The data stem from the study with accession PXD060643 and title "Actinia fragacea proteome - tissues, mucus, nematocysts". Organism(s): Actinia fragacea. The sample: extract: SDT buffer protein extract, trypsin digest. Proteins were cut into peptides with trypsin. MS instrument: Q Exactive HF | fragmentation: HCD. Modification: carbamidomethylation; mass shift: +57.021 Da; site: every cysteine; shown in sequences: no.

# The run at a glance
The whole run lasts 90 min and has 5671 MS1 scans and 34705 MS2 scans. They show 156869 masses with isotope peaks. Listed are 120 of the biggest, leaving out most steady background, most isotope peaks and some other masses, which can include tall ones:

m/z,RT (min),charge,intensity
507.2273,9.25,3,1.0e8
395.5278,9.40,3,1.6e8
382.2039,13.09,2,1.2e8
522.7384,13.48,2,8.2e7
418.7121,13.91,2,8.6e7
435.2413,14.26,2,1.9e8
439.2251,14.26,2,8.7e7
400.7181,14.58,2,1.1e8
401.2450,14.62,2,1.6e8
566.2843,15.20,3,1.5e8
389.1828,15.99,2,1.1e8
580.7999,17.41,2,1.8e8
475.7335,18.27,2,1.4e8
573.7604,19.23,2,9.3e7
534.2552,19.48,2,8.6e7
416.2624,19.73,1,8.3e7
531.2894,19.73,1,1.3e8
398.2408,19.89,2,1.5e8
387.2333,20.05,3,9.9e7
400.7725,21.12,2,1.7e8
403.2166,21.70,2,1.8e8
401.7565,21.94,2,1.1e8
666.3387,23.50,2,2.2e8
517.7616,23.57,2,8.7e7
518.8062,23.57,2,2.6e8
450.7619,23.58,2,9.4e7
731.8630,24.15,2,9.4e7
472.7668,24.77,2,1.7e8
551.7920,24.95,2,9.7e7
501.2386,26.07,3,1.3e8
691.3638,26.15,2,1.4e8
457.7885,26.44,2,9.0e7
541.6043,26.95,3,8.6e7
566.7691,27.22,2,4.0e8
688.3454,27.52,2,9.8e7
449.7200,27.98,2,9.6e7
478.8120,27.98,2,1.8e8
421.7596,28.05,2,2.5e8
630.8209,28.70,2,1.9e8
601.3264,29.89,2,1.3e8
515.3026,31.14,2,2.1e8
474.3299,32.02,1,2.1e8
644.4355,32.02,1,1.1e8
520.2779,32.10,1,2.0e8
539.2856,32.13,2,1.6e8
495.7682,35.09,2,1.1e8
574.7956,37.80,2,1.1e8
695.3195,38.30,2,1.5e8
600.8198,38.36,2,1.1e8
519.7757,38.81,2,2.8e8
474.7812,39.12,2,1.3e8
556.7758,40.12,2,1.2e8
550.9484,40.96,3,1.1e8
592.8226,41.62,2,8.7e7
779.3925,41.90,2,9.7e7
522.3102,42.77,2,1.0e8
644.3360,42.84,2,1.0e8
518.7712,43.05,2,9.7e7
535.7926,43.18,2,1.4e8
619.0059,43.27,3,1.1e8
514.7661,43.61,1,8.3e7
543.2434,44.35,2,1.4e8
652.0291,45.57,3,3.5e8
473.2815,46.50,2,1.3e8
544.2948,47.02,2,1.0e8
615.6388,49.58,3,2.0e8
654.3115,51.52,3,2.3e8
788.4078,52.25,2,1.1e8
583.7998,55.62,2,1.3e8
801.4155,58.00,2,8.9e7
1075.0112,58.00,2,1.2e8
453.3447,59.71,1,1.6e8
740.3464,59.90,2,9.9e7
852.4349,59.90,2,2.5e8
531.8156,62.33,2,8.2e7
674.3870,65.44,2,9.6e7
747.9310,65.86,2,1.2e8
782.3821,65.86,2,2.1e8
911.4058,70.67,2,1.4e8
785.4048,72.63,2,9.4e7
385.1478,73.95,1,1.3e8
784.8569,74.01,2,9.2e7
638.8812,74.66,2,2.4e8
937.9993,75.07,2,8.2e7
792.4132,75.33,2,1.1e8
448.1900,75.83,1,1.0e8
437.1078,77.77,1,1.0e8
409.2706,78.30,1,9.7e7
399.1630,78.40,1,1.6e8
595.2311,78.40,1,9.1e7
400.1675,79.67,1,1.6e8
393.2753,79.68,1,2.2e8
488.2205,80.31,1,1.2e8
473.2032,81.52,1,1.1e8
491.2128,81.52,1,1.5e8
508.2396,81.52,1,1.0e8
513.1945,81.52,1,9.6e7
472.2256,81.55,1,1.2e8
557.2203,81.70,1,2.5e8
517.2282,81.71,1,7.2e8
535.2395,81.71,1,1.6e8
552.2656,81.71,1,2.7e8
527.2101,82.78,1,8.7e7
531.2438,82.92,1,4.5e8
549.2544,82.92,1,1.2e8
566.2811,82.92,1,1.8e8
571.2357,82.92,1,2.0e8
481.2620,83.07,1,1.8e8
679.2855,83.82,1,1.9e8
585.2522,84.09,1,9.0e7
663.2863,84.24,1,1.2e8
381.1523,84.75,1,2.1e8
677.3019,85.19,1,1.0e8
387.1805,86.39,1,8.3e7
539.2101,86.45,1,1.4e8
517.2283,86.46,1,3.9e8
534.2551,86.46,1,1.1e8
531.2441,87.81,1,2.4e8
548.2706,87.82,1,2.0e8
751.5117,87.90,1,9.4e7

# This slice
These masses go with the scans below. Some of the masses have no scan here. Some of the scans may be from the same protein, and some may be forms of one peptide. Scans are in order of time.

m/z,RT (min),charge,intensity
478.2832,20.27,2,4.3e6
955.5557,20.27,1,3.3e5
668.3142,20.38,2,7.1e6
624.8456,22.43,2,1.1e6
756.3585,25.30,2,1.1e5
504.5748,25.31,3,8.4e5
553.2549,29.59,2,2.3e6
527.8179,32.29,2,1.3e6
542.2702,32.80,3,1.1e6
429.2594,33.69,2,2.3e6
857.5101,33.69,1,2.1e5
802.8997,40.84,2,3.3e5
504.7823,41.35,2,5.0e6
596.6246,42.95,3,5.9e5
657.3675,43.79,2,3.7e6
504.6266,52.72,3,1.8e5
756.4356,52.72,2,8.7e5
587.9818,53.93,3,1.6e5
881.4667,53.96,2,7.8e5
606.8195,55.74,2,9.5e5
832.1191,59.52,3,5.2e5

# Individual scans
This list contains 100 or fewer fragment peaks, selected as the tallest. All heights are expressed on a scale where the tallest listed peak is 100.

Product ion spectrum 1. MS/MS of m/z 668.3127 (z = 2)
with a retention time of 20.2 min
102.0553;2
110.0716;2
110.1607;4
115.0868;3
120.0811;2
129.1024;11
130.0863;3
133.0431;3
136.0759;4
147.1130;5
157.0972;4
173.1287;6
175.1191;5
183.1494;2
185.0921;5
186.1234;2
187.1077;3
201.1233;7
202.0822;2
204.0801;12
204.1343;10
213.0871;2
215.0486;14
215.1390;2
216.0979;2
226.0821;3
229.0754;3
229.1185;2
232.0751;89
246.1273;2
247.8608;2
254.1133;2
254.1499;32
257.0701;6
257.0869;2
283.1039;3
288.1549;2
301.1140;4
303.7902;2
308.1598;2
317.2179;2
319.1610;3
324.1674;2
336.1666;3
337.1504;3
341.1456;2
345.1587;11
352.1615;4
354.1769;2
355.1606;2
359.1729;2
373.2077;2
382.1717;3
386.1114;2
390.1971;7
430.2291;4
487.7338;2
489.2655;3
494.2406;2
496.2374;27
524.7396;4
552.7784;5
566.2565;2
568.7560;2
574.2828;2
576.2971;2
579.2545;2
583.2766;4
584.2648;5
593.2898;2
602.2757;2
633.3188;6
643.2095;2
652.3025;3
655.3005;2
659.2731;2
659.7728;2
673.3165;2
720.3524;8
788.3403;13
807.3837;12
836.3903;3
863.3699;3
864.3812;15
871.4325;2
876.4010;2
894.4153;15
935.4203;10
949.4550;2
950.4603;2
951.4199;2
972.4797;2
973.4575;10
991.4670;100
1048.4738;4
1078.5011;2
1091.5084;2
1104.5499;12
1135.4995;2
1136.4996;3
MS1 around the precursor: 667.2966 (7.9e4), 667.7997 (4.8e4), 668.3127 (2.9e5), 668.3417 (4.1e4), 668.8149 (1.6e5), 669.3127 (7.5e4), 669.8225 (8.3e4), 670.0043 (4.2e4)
Assignments:
147.1130: y1
204.1343: y2
319.1610: y3
390.1971: y4
489.2655: y5
576.2971: y6
633.3188: y7
720.3524: y8
807.3837: y9
894.4153: y10
991.4670: y11
496.2374: y11++
1104.5499: y12
552.7784: y12++
232.0751: b2
345.1587: b3
129.1024: y1-H2O
130.0863: y1-NH3
186.1234: y2-H2O
187.1077: y2-NH3
308.1598: y7-H2O++
876.4010: y10-H2O
973.4575: y11-H2O
204.0801: a2
157.0972: int(PS-CO)
185.0921: int(PS)
133.0431: immonium C(cam)
Suggested sequence: ACLPSSSGSVADGK (confident)
Source protein: Uncharacterized protein LOC116301615 (LOC116301615, A0A6P8IID2, Actinia tenebrosa)

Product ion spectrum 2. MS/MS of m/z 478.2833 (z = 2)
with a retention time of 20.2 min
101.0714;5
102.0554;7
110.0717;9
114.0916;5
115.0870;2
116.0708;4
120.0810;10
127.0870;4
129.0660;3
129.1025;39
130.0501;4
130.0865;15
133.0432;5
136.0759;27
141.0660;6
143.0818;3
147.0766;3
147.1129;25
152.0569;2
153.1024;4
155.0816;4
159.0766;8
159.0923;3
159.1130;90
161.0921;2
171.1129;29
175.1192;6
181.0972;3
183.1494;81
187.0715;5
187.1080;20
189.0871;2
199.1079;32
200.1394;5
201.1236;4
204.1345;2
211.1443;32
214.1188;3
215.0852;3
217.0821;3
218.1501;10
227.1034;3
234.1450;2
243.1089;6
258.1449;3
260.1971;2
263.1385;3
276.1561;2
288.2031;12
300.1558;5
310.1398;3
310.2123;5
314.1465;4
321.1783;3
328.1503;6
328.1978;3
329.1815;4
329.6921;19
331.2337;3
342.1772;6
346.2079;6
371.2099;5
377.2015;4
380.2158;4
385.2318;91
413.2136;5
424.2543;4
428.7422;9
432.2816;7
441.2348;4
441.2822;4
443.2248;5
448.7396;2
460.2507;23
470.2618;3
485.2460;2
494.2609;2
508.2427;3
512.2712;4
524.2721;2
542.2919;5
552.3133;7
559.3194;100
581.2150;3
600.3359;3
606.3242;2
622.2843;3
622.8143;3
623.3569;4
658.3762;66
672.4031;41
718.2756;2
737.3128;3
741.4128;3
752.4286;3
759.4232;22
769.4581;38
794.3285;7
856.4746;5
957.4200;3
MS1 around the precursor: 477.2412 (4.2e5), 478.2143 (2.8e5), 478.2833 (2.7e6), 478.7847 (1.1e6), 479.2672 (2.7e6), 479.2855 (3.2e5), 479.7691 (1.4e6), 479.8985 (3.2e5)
Assignments:
147.1129: y1
218.1501: y2
346.2079: y3
460.2507: y4
559.3194: y5
672.4031: y6
769.4581: y7
385.2318: y7++
187.1080: b2
129.1025: y1-H2O
130.0865: y1-NH3
200.1394: y2-H2O
201.1236: y2-NH3
328.1978: y3-H2O
329.1815: y3-NH3
443.2248: y4-NH3
542.2919: y5-NH3
752.4286: y7-NH3
159.1130: a2
183.1494: int(PI-CO)
211.1443: int(PI)
214.1188: int(VN)
243.1089: int(NQ)
310.2123: int(VPI)
314.1465: int(NQA)
342.1772: int(VNQ)
413.2136: int(VNQA)
424.2543: int(PIVN)
552.3133: int(PIVNQ)
101.0714: immonium Q
Suggested sequence: SVPIVNQAK (confident)
Source protein: Uncharacterized protein LOC116301615 (LOC116301615, A0A6P8IID2, Actinia tenebrosa)

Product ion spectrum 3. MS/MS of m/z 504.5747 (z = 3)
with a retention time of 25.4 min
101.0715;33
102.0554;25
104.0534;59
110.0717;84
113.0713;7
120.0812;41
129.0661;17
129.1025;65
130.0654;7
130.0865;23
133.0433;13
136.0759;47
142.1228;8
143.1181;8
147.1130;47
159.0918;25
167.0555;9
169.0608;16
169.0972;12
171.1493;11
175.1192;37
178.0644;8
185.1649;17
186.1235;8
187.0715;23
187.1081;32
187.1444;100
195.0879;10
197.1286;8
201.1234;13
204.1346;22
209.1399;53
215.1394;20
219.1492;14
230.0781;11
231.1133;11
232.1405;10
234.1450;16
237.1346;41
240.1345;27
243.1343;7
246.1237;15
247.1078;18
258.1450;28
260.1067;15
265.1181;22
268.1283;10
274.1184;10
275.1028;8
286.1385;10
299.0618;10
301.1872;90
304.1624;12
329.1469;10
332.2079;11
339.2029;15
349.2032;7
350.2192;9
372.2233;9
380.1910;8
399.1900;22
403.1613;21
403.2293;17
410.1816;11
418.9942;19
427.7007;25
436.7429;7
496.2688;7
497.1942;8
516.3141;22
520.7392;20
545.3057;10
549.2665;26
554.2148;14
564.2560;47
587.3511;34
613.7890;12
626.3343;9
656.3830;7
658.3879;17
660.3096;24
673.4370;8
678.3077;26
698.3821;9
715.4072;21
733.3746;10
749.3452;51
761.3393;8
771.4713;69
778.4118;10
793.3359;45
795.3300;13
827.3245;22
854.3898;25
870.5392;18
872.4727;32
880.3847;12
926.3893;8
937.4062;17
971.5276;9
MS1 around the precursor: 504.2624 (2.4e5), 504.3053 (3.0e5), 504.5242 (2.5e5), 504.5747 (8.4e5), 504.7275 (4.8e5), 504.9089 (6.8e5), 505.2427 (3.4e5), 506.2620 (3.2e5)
Assignments:
147.1130: y1
204.1346: y2
301.1872: y3
372.2233: y4
660.3096: y7
399.1900: y8++
854.3898: y9
427.7007: y9++
520.7392: y10++
564.2560: y11++
613.7890: y12++
187.0715: b2
286.1385: b3
129.1025: y1-H2O
130.0865: y1-NH3
186.1235: y2-H2O
187.1081: y2-NH3
169.0608: b2-H2O
268.1283: b3-H2O
102.0554: a1
258.1450: a3
240.1345: int(AAP)
110.0717: immonium H
133.0433: immonium C(cam)
159.0918: immonium W
Suggested sequence: EGVVSWGHGCAAPGK (confident)
Source protein: Uncharacterized protein LOC116301615 (LOC116301615, A0A6P8IID2, Actinia tenebrosa)

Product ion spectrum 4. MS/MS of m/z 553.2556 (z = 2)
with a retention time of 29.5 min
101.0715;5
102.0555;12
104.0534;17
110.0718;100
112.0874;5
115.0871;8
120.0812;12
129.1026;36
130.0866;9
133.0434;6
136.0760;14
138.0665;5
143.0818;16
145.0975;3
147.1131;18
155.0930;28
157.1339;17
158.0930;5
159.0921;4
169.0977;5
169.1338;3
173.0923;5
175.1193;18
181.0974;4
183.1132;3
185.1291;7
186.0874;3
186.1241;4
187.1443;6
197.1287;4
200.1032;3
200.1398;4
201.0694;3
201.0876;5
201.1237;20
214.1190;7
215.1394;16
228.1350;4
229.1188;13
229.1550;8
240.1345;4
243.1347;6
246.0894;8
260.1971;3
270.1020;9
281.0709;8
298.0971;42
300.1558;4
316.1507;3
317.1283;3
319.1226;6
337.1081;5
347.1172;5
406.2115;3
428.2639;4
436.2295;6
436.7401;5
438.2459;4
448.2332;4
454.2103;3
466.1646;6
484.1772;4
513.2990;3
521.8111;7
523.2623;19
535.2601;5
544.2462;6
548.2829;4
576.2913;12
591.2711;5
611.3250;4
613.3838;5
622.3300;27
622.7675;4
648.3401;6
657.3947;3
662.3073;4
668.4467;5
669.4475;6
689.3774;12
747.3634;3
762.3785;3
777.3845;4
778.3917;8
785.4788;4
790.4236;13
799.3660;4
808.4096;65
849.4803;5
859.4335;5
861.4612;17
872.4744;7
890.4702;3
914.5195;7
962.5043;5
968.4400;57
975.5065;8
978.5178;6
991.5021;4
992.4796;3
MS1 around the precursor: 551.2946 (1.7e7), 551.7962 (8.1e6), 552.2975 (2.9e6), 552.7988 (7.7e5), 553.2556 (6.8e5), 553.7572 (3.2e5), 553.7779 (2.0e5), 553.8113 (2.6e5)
Assignments:
175.1193: y1
436.2295: y4
523.2623: y5
622.3300: y6
808.4096: y7
968.4400: y8
298.0971: b2
484.1772: b3
158.0930: y1-NH3
466.1646: b3-H2O
270.1020: a2
544.2462: parent-H2O++
110.0718: immonium H
112.0874: immonium R-NH3
120.0812: immonium F
133.0434: immonium C(cam)
159.0921: immonium W
Suggested sequence: HCWVSGFGR (confident)
Source protein: Uncharacterized protein LOC116301615 (LOC116301615, A0A6P8IID2, Actinia tenebrosa)

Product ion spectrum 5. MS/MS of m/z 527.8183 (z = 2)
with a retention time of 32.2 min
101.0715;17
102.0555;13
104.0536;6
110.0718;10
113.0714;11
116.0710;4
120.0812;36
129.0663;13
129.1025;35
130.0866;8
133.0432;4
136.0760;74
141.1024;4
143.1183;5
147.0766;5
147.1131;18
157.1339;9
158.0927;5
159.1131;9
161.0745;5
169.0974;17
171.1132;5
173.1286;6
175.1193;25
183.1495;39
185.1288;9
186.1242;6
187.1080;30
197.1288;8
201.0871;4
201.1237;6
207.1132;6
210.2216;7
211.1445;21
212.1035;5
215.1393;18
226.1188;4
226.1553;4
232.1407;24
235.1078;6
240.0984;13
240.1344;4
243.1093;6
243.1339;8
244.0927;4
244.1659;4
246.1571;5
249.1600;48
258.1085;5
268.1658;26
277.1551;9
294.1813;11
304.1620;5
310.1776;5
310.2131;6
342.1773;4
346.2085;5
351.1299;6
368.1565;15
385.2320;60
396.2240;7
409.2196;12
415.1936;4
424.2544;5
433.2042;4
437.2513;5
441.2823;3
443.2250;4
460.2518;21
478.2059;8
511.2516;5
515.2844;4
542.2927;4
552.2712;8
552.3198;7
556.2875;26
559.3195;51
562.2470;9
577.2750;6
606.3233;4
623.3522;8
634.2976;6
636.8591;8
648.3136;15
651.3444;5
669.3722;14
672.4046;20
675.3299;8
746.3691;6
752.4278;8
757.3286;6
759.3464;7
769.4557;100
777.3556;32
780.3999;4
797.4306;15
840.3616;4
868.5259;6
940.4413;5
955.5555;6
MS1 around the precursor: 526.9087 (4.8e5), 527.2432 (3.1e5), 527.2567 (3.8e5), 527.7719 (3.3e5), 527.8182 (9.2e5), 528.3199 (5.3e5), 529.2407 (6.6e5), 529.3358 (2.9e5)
Relative to scan 2, the neutral mass is about 99.07 Da heavier. Shared peaks include scan 2's y1, y3, y4, y5, y6, y7 and y7++.
Assignments:
147.1131: y1
346.2085: y3
460.2518: y4
559.3195: y5
672.4046: y6
769.4557: y7
385.2320: y7++
868.5259: y8
955.5555: y9
187.1080: b2
129.1025: y1-H2O
130.0866: y1-NH3
201.1237: y2-NH3
443.2250: y4-NH3
542.2927: y5-NH3
752.4278: y7-NH3
169.0974: b2-H2O
268.1658: b3-H2O
159.1131: a2
310.2131: int(VPI)
342.1773: int(VNQ)
424.2544: int(PIVN)
623.3522: int(PIVNQA)
101.0715: immonium Q
Suggested sequence: VSVPIVNQAK (confident)
Source protein: Uncharacterized protein LOC116301615 (LOC116301615, A0A6P8IID2, Actinia tenebrosa)

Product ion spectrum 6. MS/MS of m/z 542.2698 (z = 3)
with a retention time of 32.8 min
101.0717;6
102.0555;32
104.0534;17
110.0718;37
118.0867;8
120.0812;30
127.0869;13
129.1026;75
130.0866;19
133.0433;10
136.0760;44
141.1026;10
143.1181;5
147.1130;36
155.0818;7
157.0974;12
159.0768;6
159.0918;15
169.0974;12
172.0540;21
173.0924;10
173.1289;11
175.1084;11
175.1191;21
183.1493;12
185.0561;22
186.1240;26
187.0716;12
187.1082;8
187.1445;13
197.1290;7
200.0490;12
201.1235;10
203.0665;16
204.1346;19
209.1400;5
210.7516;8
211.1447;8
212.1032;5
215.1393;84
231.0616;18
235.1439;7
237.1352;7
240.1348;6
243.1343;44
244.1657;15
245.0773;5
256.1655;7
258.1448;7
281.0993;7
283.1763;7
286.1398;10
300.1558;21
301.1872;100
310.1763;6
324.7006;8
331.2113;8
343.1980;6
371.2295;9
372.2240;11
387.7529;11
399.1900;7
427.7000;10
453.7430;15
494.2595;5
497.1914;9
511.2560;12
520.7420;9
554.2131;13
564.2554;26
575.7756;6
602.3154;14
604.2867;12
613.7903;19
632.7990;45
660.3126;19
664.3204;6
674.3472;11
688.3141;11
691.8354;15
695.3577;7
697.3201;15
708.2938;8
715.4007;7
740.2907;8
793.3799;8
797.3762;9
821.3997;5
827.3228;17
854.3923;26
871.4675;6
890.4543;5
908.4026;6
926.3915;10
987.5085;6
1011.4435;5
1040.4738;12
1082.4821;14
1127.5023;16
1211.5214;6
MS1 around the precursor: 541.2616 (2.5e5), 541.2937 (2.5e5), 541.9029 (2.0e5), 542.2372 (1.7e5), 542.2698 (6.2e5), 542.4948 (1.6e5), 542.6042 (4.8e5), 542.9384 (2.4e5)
Against scan 3, the neutral mass is about 113.09 Da heavier. Shared peaks include scan 3's y4, y7, y8++, y9, y9++, y10++, y11++ and y12++. Moved by the same mass: that scan's b2 to 300.1558 (b3 here).
Assignments:
147.1130: y1
204.1346: y2
301.1872: y3
372.2240: y4
660.3126: y7
797.3762: y8
399.1900: y8++
854.3923: y9
427.7000: y9++
1040.4738: y10
520.7420: y10++
1127.5023: y11
564.2554: y11++
613.7903: y12++
691.8354: y14++
243.1343: b2
300.1558: b3
129.1026: y1-H2O
130.0866: y1-NH3
186.1240: y2-H2O
187.1082: y2-NH3
283.1763: y3-H2O
215.1393: a2
240.1348: int(AAP)
256.1655: int(GVV)
286.1398: int(EGV)
343.1980: int(GVVS)
102.0555: immonium E
110.0718: immonium H
133.0433: immonium C(cam)
159.0918: immonium W
Suggested sequence: LEGVVSWGHGCAAPGK (confident)
Source protein: Uncharacterized protein LOC116301615 (LOC116301615, A0A6P8IID2, Actinia tenebrosa)

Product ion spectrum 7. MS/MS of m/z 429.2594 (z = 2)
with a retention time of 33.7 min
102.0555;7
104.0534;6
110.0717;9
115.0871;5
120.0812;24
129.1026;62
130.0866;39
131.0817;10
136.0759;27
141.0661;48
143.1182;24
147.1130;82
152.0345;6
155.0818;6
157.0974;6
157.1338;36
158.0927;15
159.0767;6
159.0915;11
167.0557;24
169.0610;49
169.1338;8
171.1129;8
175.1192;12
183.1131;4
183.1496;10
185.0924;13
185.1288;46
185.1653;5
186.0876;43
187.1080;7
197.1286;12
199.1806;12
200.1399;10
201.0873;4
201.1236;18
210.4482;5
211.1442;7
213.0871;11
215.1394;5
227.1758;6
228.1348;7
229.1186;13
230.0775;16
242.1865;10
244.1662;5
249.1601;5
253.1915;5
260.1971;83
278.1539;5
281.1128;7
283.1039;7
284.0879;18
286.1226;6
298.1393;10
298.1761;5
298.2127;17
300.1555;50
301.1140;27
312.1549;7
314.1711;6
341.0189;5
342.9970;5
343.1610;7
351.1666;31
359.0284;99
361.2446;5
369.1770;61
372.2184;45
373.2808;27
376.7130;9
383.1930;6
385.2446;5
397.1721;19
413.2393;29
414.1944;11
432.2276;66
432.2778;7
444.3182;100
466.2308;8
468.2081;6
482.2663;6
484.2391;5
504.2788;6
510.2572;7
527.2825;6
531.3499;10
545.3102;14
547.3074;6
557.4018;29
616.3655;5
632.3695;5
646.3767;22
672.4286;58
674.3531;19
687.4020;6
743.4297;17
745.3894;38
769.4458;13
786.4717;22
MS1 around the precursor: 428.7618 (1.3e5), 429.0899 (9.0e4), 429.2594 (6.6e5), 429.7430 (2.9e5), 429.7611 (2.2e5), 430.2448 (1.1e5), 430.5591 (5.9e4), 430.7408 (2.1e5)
Assignments:
147.1130: y1
260.1971: y2
373.2808: y3
444.3182: y4
557.4018: y5
672.4286: y6
786.4717: y7
186.0876: b2
301.1140: b3
414.1944: b4
129.1026: y1-H2O
130.0866: y1-NH3
242.1865: y2-H2O
769.4458: y7-NH3
169.0610: b2-NH3
283.1039: b3-H2O
284.0879: b3-NH3
397.1721: b4-NH3
468.2081: b5-NH3
158.0927: a2
298.2127: int(IAL)
300.1555: int(DIA)
343.1610: int(NDI)
413.2393: int(DIAL)
Suggested sequence: ANDIALIK (confident)
Source protein: Uncharacterized protein LOC116301615 (LOC116301615, A0A6P8IID2, Actinia tenebrosa)

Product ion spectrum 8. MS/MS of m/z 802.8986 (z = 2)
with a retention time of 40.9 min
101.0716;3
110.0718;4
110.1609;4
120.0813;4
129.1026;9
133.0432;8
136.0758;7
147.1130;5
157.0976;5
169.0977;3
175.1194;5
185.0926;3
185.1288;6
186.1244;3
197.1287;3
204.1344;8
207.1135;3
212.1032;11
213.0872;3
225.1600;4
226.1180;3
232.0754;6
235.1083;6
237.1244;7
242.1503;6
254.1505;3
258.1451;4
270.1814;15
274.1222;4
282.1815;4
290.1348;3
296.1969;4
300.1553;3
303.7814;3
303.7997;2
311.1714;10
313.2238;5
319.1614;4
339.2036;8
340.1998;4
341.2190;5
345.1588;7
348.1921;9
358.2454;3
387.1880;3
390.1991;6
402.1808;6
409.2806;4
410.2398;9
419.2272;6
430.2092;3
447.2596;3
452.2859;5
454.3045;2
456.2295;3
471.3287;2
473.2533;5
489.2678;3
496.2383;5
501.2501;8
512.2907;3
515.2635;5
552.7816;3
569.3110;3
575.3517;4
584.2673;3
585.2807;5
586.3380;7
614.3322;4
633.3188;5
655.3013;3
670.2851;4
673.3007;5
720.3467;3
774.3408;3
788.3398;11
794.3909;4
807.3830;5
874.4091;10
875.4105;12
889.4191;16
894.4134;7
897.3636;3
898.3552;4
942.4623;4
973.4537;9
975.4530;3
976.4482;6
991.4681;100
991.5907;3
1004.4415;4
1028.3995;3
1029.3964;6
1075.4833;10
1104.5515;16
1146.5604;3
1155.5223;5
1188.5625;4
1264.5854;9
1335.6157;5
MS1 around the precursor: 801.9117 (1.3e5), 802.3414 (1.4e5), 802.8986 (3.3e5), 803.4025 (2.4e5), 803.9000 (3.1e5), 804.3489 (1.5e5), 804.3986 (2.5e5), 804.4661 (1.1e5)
Compared with scan 1, the neutral mass is about 269.17 Da heavier. Shared peaks include scan 1's y7, y8, y9, y10, y11, y11++, y12 and y12++. Moved by the same mass: that scan's b2 to 501.2501 (b5 here), b3 to 614.3322 (b6 here).
Assignments:
147.1130: y1
204.1344: y2
319.1614: y3
390.1991: y4
489.2678: y5
633.3188: y7
720.3467: y8
807.3830: y9
894.4134: y10
991.4681: y11
496.2383: y11++
1104.5515: y12
552.7816: y12++
1264.5854: y13
1335.6157: y14
157.0976: b2
270.1814: b3
341.2190: b4
501.2501: b5
614.3322: b6
186.1244: y2-H2O
973.4537: y11-H2O
129.1026: a2
313.2238: a4
473.2533: a5
586.3380: a6
794.3909: parent-NH3++
242.1503: int(GLA)
258.1451: int(SVA)
345.1588: int(LAC)
402.1808: int(GLAC)
133.0432: immonium C(cam)
Suggested sequence: VGLACLPSSSGSVADGK (confident)
Source protein: Uncharacterized protein LOC116301615 (LOC116301615, A0A6P8IID2, Actinia tenebrosa)

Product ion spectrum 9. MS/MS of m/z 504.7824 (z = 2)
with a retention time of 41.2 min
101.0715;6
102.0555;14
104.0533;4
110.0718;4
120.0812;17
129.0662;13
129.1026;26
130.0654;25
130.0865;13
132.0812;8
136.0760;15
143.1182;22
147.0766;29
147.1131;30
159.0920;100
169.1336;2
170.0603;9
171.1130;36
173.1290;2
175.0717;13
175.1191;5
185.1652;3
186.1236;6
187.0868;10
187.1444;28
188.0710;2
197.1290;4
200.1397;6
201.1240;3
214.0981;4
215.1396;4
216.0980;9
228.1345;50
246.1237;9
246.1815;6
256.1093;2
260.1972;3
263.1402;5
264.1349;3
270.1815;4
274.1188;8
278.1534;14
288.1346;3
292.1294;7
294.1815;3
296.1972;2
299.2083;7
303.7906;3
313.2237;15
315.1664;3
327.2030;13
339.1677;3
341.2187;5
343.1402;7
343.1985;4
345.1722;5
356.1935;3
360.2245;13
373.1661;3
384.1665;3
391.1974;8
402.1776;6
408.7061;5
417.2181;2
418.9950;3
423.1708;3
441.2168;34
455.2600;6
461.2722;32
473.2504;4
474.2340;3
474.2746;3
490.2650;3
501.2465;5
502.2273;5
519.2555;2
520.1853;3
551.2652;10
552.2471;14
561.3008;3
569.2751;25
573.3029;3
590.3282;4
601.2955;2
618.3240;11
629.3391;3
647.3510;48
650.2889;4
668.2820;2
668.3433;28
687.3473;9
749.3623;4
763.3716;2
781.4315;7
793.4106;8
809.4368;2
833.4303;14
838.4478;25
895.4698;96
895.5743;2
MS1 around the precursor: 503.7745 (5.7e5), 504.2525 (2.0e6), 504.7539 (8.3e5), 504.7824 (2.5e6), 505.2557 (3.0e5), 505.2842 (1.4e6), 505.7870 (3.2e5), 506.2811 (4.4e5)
Assignments:
147.1131: y1
278.1534: y2
441.2168: y3
569.2751: y4
668.3433: y5
781.4315: y6
838.4478: y7
895.4698: y8
171.1130: b2
228.1345: b3
341.2187: b4
129.1026: y1-H2O
130.0865: y1-NH3
551.2652: y4-H2O
552.2471: y4-NH3
143.1182: a2
200.1397: a3
313.2237: a4
270.1815: int(GLV)
327.2030: int(GGLV)
391.1974: int(VQY)
423.1708: int(QYM)
101.0715: immonium Q
104.0533: immonium M
136.0760: immonium Y
Suggested sequence: IGGLVQYMK (confident)
Source protein: Uncharacterized protein LOC116301615 (LOC116301615, A0A6P8IID2, Actinia tenebrosa)

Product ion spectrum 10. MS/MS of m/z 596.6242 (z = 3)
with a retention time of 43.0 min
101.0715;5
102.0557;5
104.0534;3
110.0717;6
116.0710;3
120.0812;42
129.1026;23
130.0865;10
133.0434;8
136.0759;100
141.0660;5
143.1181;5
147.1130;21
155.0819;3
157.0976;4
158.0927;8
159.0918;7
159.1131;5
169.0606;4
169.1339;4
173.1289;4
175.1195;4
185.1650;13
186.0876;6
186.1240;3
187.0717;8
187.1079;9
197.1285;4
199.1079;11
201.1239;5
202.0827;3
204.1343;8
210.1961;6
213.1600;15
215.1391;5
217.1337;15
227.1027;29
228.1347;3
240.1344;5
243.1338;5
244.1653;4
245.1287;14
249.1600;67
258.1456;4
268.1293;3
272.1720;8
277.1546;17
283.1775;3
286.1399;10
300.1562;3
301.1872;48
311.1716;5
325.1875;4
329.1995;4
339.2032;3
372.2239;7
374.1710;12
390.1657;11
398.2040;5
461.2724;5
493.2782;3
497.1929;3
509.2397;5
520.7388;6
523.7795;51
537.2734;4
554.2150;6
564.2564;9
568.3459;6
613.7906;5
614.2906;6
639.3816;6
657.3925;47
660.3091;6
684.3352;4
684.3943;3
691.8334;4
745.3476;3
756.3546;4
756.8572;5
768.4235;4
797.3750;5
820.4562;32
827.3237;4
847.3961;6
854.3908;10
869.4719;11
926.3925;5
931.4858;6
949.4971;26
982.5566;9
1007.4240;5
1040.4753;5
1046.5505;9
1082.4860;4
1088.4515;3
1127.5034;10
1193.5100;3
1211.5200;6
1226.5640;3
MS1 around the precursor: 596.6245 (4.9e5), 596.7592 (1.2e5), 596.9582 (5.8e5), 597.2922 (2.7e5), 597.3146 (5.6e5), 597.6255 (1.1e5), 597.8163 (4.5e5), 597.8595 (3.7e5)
Against scan 6, the neutral mass is about 163.06 Da heavier. Shared peaks include scan 6's y8, y9, y10, y10++, y11, y11++, y12++ and y14++.
Assignments:
147.1130: y1
204.1343: y2
301.1872: y3
372.2239: y4
660.3091: y7
797.3750: y8
854.3908: y9
1040.4753: y10
520.7388: y10++
1127.5034: y11
564.2564: y11++
1226.5640: y12
613.7906: y12++
691.8334: y14++
756.3546: y15++
277.1546: b2
129.1026: y1-H2O
130.0865: y1-NH3
186.1240: y2-H2O
187.1079: y2-NH3
283.1775: y3-H2O
249.1600: a2
240.1344: int(AAP)
268.1293: int(EGV-H2O)
286.1399: int(EGV)
300.1562: int(LEG)
102.0557: immonium E
110.0717: immonium H
133.0434: immonium C(cam)
136.0759: immonium Y
159.0918: immonium W
614.2906: y12++ isotope
756.8572: y15++ isotope
Suggested sequence: YLEGVVSWGHGCAAPGK (confident)
Source protein: Uncharacterized protein LOC116301615 (LOC116301615, A0A6P8IID2, Actinia tenebrosa)

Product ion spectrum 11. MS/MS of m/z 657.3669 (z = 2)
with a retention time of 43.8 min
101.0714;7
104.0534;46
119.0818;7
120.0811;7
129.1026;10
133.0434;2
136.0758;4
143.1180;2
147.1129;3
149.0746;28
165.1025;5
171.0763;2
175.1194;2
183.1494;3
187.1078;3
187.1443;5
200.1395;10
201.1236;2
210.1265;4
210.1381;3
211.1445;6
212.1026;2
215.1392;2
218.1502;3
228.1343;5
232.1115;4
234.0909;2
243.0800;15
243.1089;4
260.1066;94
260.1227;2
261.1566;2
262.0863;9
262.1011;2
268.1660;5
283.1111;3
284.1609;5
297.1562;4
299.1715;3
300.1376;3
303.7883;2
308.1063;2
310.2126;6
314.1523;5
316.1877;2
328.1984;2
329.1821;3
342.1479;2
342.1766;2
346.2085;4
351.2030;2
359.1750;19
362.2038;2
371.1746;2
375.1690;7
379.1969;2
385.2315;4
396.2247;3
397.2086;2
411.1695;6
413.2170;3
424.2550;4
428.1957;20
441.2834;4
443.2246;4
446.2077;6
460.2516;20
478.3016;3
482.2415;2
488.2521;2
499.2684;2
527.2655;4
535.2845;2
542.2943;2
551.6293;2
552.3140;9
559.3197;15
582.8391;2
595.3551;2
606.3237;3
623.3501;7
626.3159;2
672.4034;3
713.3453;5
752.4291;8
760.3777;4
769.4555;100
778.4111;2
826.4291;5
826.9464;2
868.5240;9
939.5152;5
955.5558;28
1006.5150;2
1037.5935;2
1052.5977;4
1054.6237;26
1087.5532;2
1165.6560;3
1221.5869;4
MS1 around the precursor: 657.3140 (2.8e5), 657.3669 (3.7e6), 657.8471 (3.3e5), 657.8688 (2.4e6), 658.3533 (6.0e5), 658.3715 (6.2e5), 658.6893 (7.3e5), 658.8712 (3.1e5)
Relative to scan 5, this peptide measures about 259.10 Da heavier. Shared peaks include that scan's y3, y4, y5, y6, y7, y7++, y8 and y9. Shifted by that mass: scan 5's b2 to 446.2077 (b4 here).
Assignments:
147.1129: y1
218.1502: y2
346.2085: y3
460.2516: y4
559.3197: y5
672.4034: y6
769.4555: y7
385.2315: y7++
868.5240: y8
955.5558: y9
1054.6237: y10
260.1066: b2
359.1750: b3
446.2077: b4
129.1026: y1-H2O
200.1395: y2-H2O
201.1236: y2-NH3
328.1984: y3-H2O
329.1821: y3-NH3
443.2246: y4-NH3
542.2943: y5-NH3
752.4291: y7-NH3
1037.5935: y10-NH3
1165.6560: y11-NH3
582.8391: y11-H2O++
243.0800: b2-NH3
342.1479: b3-NH3
428.1957: b4-H2O
527.2655: b5-H2O
232.1115: a2
183.1494: int(PI-CO)
187.1078: int(VS)
211.1445: int(PI)
228.1343: int(QV)
243.1089: int(NQ)
284.1609: int(SVP)
310.2126: int(VPI)
342.1766: int(VNQ)
413.2170: int(VNQA)
424.2550: int(PIVN)
552.3140: int(PIVNQ)
623.3501: int(PIVNQA)
101.0714: immonium Q
104.0534: immonium M
Suggested sequence: MQVSVPIVNQAK (confident)
Source protein: Uncharacterized protein LOC116301615 (LOC116301615, A0A6P8IID2, Actinia tenebrosa)

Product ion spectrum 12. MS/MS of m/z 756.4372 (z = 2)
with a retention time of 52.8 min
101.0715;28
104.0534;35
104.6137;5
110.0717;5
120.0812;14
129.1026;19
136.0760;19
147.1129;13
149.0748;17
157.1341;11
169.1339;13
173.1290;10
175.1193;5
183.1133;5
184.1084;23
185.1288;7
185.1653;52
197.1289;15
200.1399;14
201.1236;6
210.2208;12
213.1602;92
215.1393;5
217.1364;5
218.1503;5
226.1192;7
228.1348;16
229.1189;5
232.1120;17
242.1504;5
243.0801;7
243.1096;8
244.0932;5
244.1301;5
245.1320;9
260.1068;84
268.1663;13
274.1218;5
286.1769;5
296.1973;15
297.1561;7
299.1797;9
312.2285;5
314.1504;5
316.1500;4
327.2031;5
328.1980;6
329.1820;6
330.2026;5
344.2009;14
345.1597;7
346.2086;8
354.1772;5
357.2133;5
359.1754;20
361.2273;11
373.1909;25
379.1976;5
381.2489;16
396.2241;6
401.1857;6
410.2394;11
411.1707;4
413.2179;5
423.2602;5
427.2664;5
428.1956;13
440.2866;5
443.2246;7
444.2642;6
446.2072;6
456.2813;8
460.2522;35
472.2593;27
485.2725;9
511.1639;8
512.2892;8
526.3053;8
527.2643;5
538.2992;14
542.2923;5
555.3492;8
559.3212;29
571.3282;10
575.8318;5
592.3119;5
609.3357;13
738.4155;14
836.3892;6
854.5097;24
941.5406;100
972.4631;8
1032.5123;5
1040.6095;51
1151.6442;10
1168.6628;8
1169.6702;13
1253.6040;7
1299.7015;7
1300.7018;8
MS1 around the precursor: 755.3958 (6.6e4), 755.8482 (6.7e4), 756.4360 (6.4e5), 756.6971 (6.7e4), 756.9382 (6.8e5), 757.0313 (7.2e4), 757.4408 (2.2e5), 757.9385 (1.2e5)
Assignments:
147.1129: y1
218.1503: y2
346.2086: y3
460.2522: y4
559.3212: y5
854.5097: y8
941.5406: y9
1040.6095: y10
1168.6628: y11
1299.7015: y12
213.1602: b2
344.2009: b3
472.2593: b4
571.3282: b5
129.1026: y1-H2O
200.1399: y2-H2O
201.1236: y2-NH3
328.1980: y3-H2O
329.1820: y3-NH3
443.2246: y4-NH3
542.2923: y5-NH3
738.4155: y7-NH3
1151.6442: y11-NH3
575.8318: y11-H2O++
185.1653: a2
444.2642: a4
169.1339: int(VP-CO)
197.1289: int(VP)
217.1364: int(LM-CO)
228.1348: int(QV)
232.1120: int(MQ-CO)
243.1096: int(NQ)
245.1320: int(LM)
260.1068: int(MQ)
268.1663: int(VSV-H2O)
286.1769: int(VSV)
296.1973: int(VPV)
359.1754: int(MQV)
373.1909: int(LMQ)
410.2394: int(PVVN)
413.2179: int(VNQA)
446.2072: int(MQVS)
538.2992: int(PVVNQ)
609.3357: int(PVVNQA)
101.0715: immonium Q
104.0534: immonium M
1300.7018: y12 isotope
Suggested sequence: VLMQVSVPVVNQAK (confident)
Source protein: Uncharacterized protein LOC116301615 (LOC116301615, A0A6P8IID2, Actinia tenebrosa)

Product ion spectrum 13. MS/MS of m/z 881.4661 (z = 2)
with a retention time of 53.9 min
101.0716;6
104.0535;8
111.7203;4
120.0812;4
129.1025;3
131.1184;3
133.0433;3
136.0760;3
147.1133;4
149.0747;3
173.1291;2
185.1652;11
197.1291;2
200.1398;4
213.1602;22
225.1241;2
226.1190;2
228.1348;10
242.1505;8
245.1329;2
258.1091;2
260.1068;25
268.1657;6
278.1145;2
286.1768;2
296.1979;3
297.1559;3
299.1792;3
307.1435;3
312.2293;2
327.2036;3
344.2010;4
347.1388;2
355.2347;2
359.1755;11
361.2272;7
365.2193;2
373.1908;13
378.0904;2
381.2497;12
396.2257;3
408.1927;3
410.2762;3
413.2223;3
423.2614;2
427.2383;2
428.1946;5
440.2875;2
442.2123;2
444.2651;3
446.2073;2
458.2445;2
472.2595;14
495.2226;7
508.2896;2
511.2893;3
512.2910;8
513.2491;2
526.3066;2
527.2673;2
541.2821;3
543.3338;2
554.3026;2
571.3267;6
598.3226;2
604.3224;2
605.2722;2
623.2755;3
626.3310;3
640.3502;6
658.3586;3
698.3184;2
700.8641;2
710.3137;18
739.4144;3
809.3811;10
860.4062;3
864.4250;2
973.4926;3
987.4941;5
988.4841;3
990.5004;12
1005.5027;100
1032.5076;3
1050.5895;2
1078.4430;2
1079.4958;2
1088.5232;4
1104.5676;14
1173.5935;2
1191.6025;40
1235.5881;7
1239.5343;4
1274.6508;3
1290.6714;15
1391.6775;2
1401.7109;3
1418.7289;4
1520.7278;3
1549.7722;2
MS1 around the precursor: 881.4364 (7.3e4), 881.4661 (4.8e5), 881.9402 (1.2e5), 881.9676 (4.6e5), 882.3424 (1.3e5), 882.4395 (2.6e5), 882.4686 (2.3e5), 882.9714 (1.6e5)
Assignments:
147.1133: y1
307.1435: y2
408.1927: y3
495.2226: y4
623.2755: y5
710.3137: y6
809.3811: y7
1005.5027: y9
1104.5676: y10
1191.6025: y11
1290.6714: y12
1418.7289: y13
1549.7722: y14
213.1602: b2
344.2010: b3
472.2595: b4
571.3267: b5
658.3586: b6
129.1025: y1-H2O
605.2722: y5-H2O
987.4941: y9-H2O
988.4841: y9-NH3
1173.5935: y11-H2O
1401.7109: y13-NH3
700.8641: y13-H2O++
554.3026: b5-NH3
640.3502: b6-H2O
739.4144: b7-H2O
185.1652: a2
444.2651: a4
543.3338: a5
197.1291: int(VP)
200.1398: int(QV-CO)
228.1348: int(QV)
245.1329: int(LM)
260.1068: int(MQ)
268.1657: int(VSV-H2O)
286.1768: int(VSV)
296.1979: int(VPV)
359.1755: int(MQV)
373.1908: int(LMQ)
446.2073: int(MQVS)
511.2893: int(PVVSQ)
598.3226: int(PVVSQS)
101.0716: immonium Q
104.0535: immonium M
133.0433: immonium C(cam)
Suggested sequence: VLMQVSVPVVSQSTCK (confident)
Source protein: Uncharacterized protein LOC116301615 (LOC116301615, A0A6P8IID2, Actinia tenebrosa)

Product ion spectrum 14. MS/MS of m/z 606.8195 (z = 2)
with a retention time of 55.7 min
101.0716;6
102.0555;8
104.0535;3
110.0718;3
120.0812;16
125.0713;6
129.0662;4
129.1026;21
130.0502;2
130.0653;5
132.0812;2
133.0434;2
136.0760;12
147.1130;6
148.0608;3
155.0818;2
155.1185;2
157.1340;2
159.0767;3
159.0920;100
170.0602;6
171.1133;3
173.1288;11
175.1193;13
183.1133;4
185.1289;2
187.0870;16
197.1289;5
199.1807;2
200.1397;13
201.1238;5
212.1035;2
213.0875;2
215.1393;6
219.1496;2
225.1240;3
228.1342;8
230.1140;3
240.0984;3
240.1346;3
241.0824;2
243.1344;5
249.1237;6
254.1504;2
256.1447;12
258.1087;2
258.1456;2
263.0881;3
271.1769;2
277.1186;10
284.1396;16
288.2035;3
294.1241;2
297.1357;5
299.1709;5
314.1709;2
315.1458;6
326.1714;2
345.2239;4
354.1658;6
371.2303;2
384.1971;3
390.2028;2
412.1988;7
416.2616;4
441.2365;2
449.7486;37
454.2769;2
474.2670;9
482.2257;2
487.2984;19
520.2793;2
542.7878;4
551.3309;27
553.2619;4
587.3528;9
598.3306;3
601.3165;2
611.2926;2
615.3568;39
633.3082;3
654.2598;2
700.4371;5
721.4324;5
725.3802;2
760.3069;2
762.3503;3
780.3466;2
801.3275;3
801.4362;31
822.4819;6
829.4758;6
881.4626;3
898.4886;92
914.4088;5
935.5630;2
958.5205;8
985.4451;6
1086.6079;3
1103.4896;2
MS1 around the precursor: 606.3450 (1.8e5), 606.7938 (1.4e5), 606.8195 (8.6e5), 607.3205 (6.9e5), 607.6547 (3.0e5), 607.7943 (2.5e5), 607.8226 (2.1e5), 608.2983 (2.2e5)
Assignments:
175.1193: y1
288.2035: y2
416.2616: y3
487.2984: y4
615.3568: y5
801.4362: y6
898.4886: y7
449.7486: y7++
542.7878: y8++
129.0662: b2
315.1458: b3
412.1988: b4
271.1769: y2-NH3
598.3306: y5-NH3
881.4626: y7-NH3
441.2365: y7-NH3++
297.1357: b3-H2O
780.3466: b7-NH3
101.0716: a2
256.1447: int(WP-CO)
284.1396: int(WP)
611.2926: int(PWQAQ)
159.0920: immonium W
Suggested sequence: GAWPWQAQIR (confident)
Source protein: Uncharacterized protein LOC116301615 (LOC116301615, A0A6P8IID2, Actinia tenebrosa)
Likely co-fragmented peptide: QELEAYKEEIIEAVR/3 at m/z 607.32, with b2 258.1087, y3 345.2239, y4 474.2670, y5 587.3528, y6 700.4371, y7 829.4758, y8 958.5205

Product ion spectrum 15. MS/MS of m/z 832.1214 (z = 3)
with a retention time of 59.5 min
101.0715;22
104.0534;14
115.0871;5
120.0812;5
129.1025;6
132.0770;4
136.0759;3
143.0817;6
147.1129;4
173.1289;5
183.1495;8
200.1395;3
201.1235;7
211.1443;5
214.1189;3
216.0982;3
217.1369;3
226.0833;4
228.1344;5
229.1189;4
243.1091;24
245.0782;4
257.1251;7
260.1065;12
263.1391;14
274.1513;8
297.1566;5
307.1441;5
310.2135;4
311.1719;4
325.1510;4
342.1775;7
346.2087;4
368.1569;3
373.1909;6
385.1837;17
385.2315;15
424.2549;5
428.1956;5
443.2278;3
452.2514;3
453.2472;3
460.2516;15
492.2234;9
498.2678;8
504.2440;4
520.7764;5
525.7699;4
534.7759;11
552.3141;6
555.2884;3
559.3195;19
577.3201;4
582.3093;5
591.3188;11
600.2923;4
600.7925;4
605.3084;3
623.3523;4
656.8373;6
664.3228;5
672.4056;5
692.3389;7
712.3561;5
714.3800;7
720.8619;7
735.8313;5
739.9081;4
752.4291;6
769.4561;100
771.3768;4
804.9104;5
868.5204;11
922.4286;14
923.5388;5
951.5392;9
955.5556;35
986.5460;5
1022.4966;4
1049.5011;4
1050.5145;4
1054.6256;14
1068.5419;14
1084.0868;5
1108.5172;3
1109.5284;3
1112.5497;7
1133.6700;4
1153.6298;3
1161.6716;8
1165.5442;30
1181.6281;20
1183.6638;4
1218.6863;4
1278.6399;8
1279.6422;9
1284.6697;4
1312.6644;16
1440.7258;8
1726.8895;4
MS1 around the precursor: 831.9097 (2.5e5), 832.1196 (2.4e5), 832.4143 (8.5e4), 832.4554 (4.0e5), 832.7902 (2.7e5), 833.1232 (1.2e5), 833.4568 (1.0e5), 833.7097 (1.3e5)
Against scan 11, this peptide measures about 1180.62 Da heavier. The peaks in common include scan 11's y4, y5, y6, y7, y7++, y8, y9 and y10. Moved by the same mass: that scan's b2 to 1440.7258 (b13 here).
Assignments:
147.1129: y1
346.2087: y3
460.2516: y4
559.3195: y5
672.4056: y6
769.4561: y7
385.2315: y7++
868.5204: y8
955.5556: y9
1054.6256: y10
201.1235: b2
771.3768: b7
1068.5419: b10
534.7759: b10++
1181.6281: b11
591.3188: b11++
1312.6644: b12
656.8373: b12++
1440.7258: b13
720.8619: b13++
129.1025: y1-H2O
200.1395: y2-H2O
443.2278: y4-NH3
752.4291: y7-NH3
311.1719: b3-H2O
525.7699: b10-H2O++
582.3093: b11-H2O++
712.3561: b13-NH3++
804.9104: b15-H2O++
173.1289: a2
1153.6298: a11
1284.6697: a12
183.1495: int(PI-CO)
211.1443: int(PI)
214.1189: int(VN)
216.0982: int(SQ)
228.1344: int(QV)
243.1091: int(NQ)
260.1065: int(MQ)
310.2135: int(VPI)
342.1775: int(VNQ)
373.1909: int(LMQ)
424.2549: int(PIVN)
552.3141: int(PIVNQ)
623.3523: int(PIVNQA)
101.0715: immonium Q
104.0534: immonium M
Suggested sequence: LSQN[+0.9840]GNRPTVLMQVSVPIVNQAK (fairly confident) / LSQNGN[+0.9840]RPTVLMQVSVPIVNQAK (doubtful)
Too few site-determining ions to place the modification firmly.
Source protein: Uncharacterized protein LOC116301615 (LOC116301615, A0A6P8IID2, Actinia tenebrosa)

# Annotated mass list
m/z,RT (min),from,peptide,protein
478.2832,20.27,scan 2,SVPIVNQAK,Uncharacterized protein LOC116301615 (A0A6P8IID2)
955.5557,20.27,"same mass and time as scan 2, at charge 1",SVPIVNQAK,Uncharacterized protein LOC116301615 (A0A6P8IID2)
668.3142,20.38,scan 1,ACLPSSSGSVADGK,Uncharacterized protein LOC116301615 (A0A6P8IID2)
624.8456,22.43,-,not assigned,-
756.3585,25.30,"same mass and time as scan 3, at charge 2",EGVVSWGHGCAAPGK,Uncharacterized protein LOC116301615 (A0A6P8IID2)
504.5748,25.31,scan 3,EGVVSWGHGCAAPGK,Uncharacterized protein LOC116301615 (A0A6P8IID2)
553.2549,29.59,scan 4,HCWVSGFGR,Uncharacterized protein LOC116301615 (A0A6P8IID2)
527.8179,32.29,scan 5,VSVPIVNQAK,Uncharacterized protein LOC116301615 (A0A6P8IID2)
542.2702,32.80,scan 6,LEGVVSWGHGCAAPGK,Uncharacterized protein LOC116301615 (A0A6P8IID2)
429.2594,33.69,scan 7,ANDIALIK,Uncharacterized protein LOC116301615 (A0A6P8IID2)
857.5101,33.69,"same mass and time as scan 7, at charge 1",ANDIALIK,Uncharacterized protein LOC116301615 (A0A6P8IID2)
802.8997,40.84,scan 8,VGLACLPSSSGSVADGK,Uncharacterized protein LOC116301615 (A0A6P8IID2)
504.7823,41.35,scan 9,IGGLVQYMK,Uncharacterized protein LOC116301615 (A0A6P8IID2)
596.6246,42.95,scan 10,YLEGVVSWGHGCAAPGK,Uncharacterized protein LOC116301615 (A0A6P8IID2)
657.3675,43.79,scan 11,MQVSVPIVNQAK,Uncharacterized protein LOC116301615 (A0A6P8IID2)
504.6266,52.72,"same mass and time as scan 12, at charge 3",VLMQVSVPVVNQAK,Uncharacterized protein LOC116301615 (A0A6P8IID2)
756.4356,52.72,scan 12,VLMQVSVPVVNQAK,Uncharacterized protein LOC116301615 (A0A6P8IID2)
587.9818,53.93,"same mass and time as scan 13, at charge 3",VLMQVSVPVVSQSTCK,Uncharacterized protein LOC116301615 (A0A6P8IID2)
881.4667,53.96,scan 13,VLMQVSVPVVSQSTCK,Uncharacterized protein LOC116301615 (A0A6P8IID2)
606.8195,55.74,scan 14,GAWPWQAQIR,Uncharacterized protein LOC116301615 (A0A6P8IID2)
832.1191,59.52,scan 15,LSQN[+0.9840]GNRPTVLMQVSVPIVNQAK (site uncertain),Uncharacterized protein LOC116301615 (A0A6P8IID2)

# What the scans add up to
- Scans 1, 2, 3, 4, 5, 6, 7, 8, 9, 10, 11, 12, 13, 14 and 15: 15 peptides of Uncharacterized protein LOC116301615 (LOC116301615, A0A6P8IID2, Actinia tenebrosa). These scans cover residues 92-101, 224-239, 280-296, 336-344, 484-491, 538-551 and 861-909 of its 1655 residues.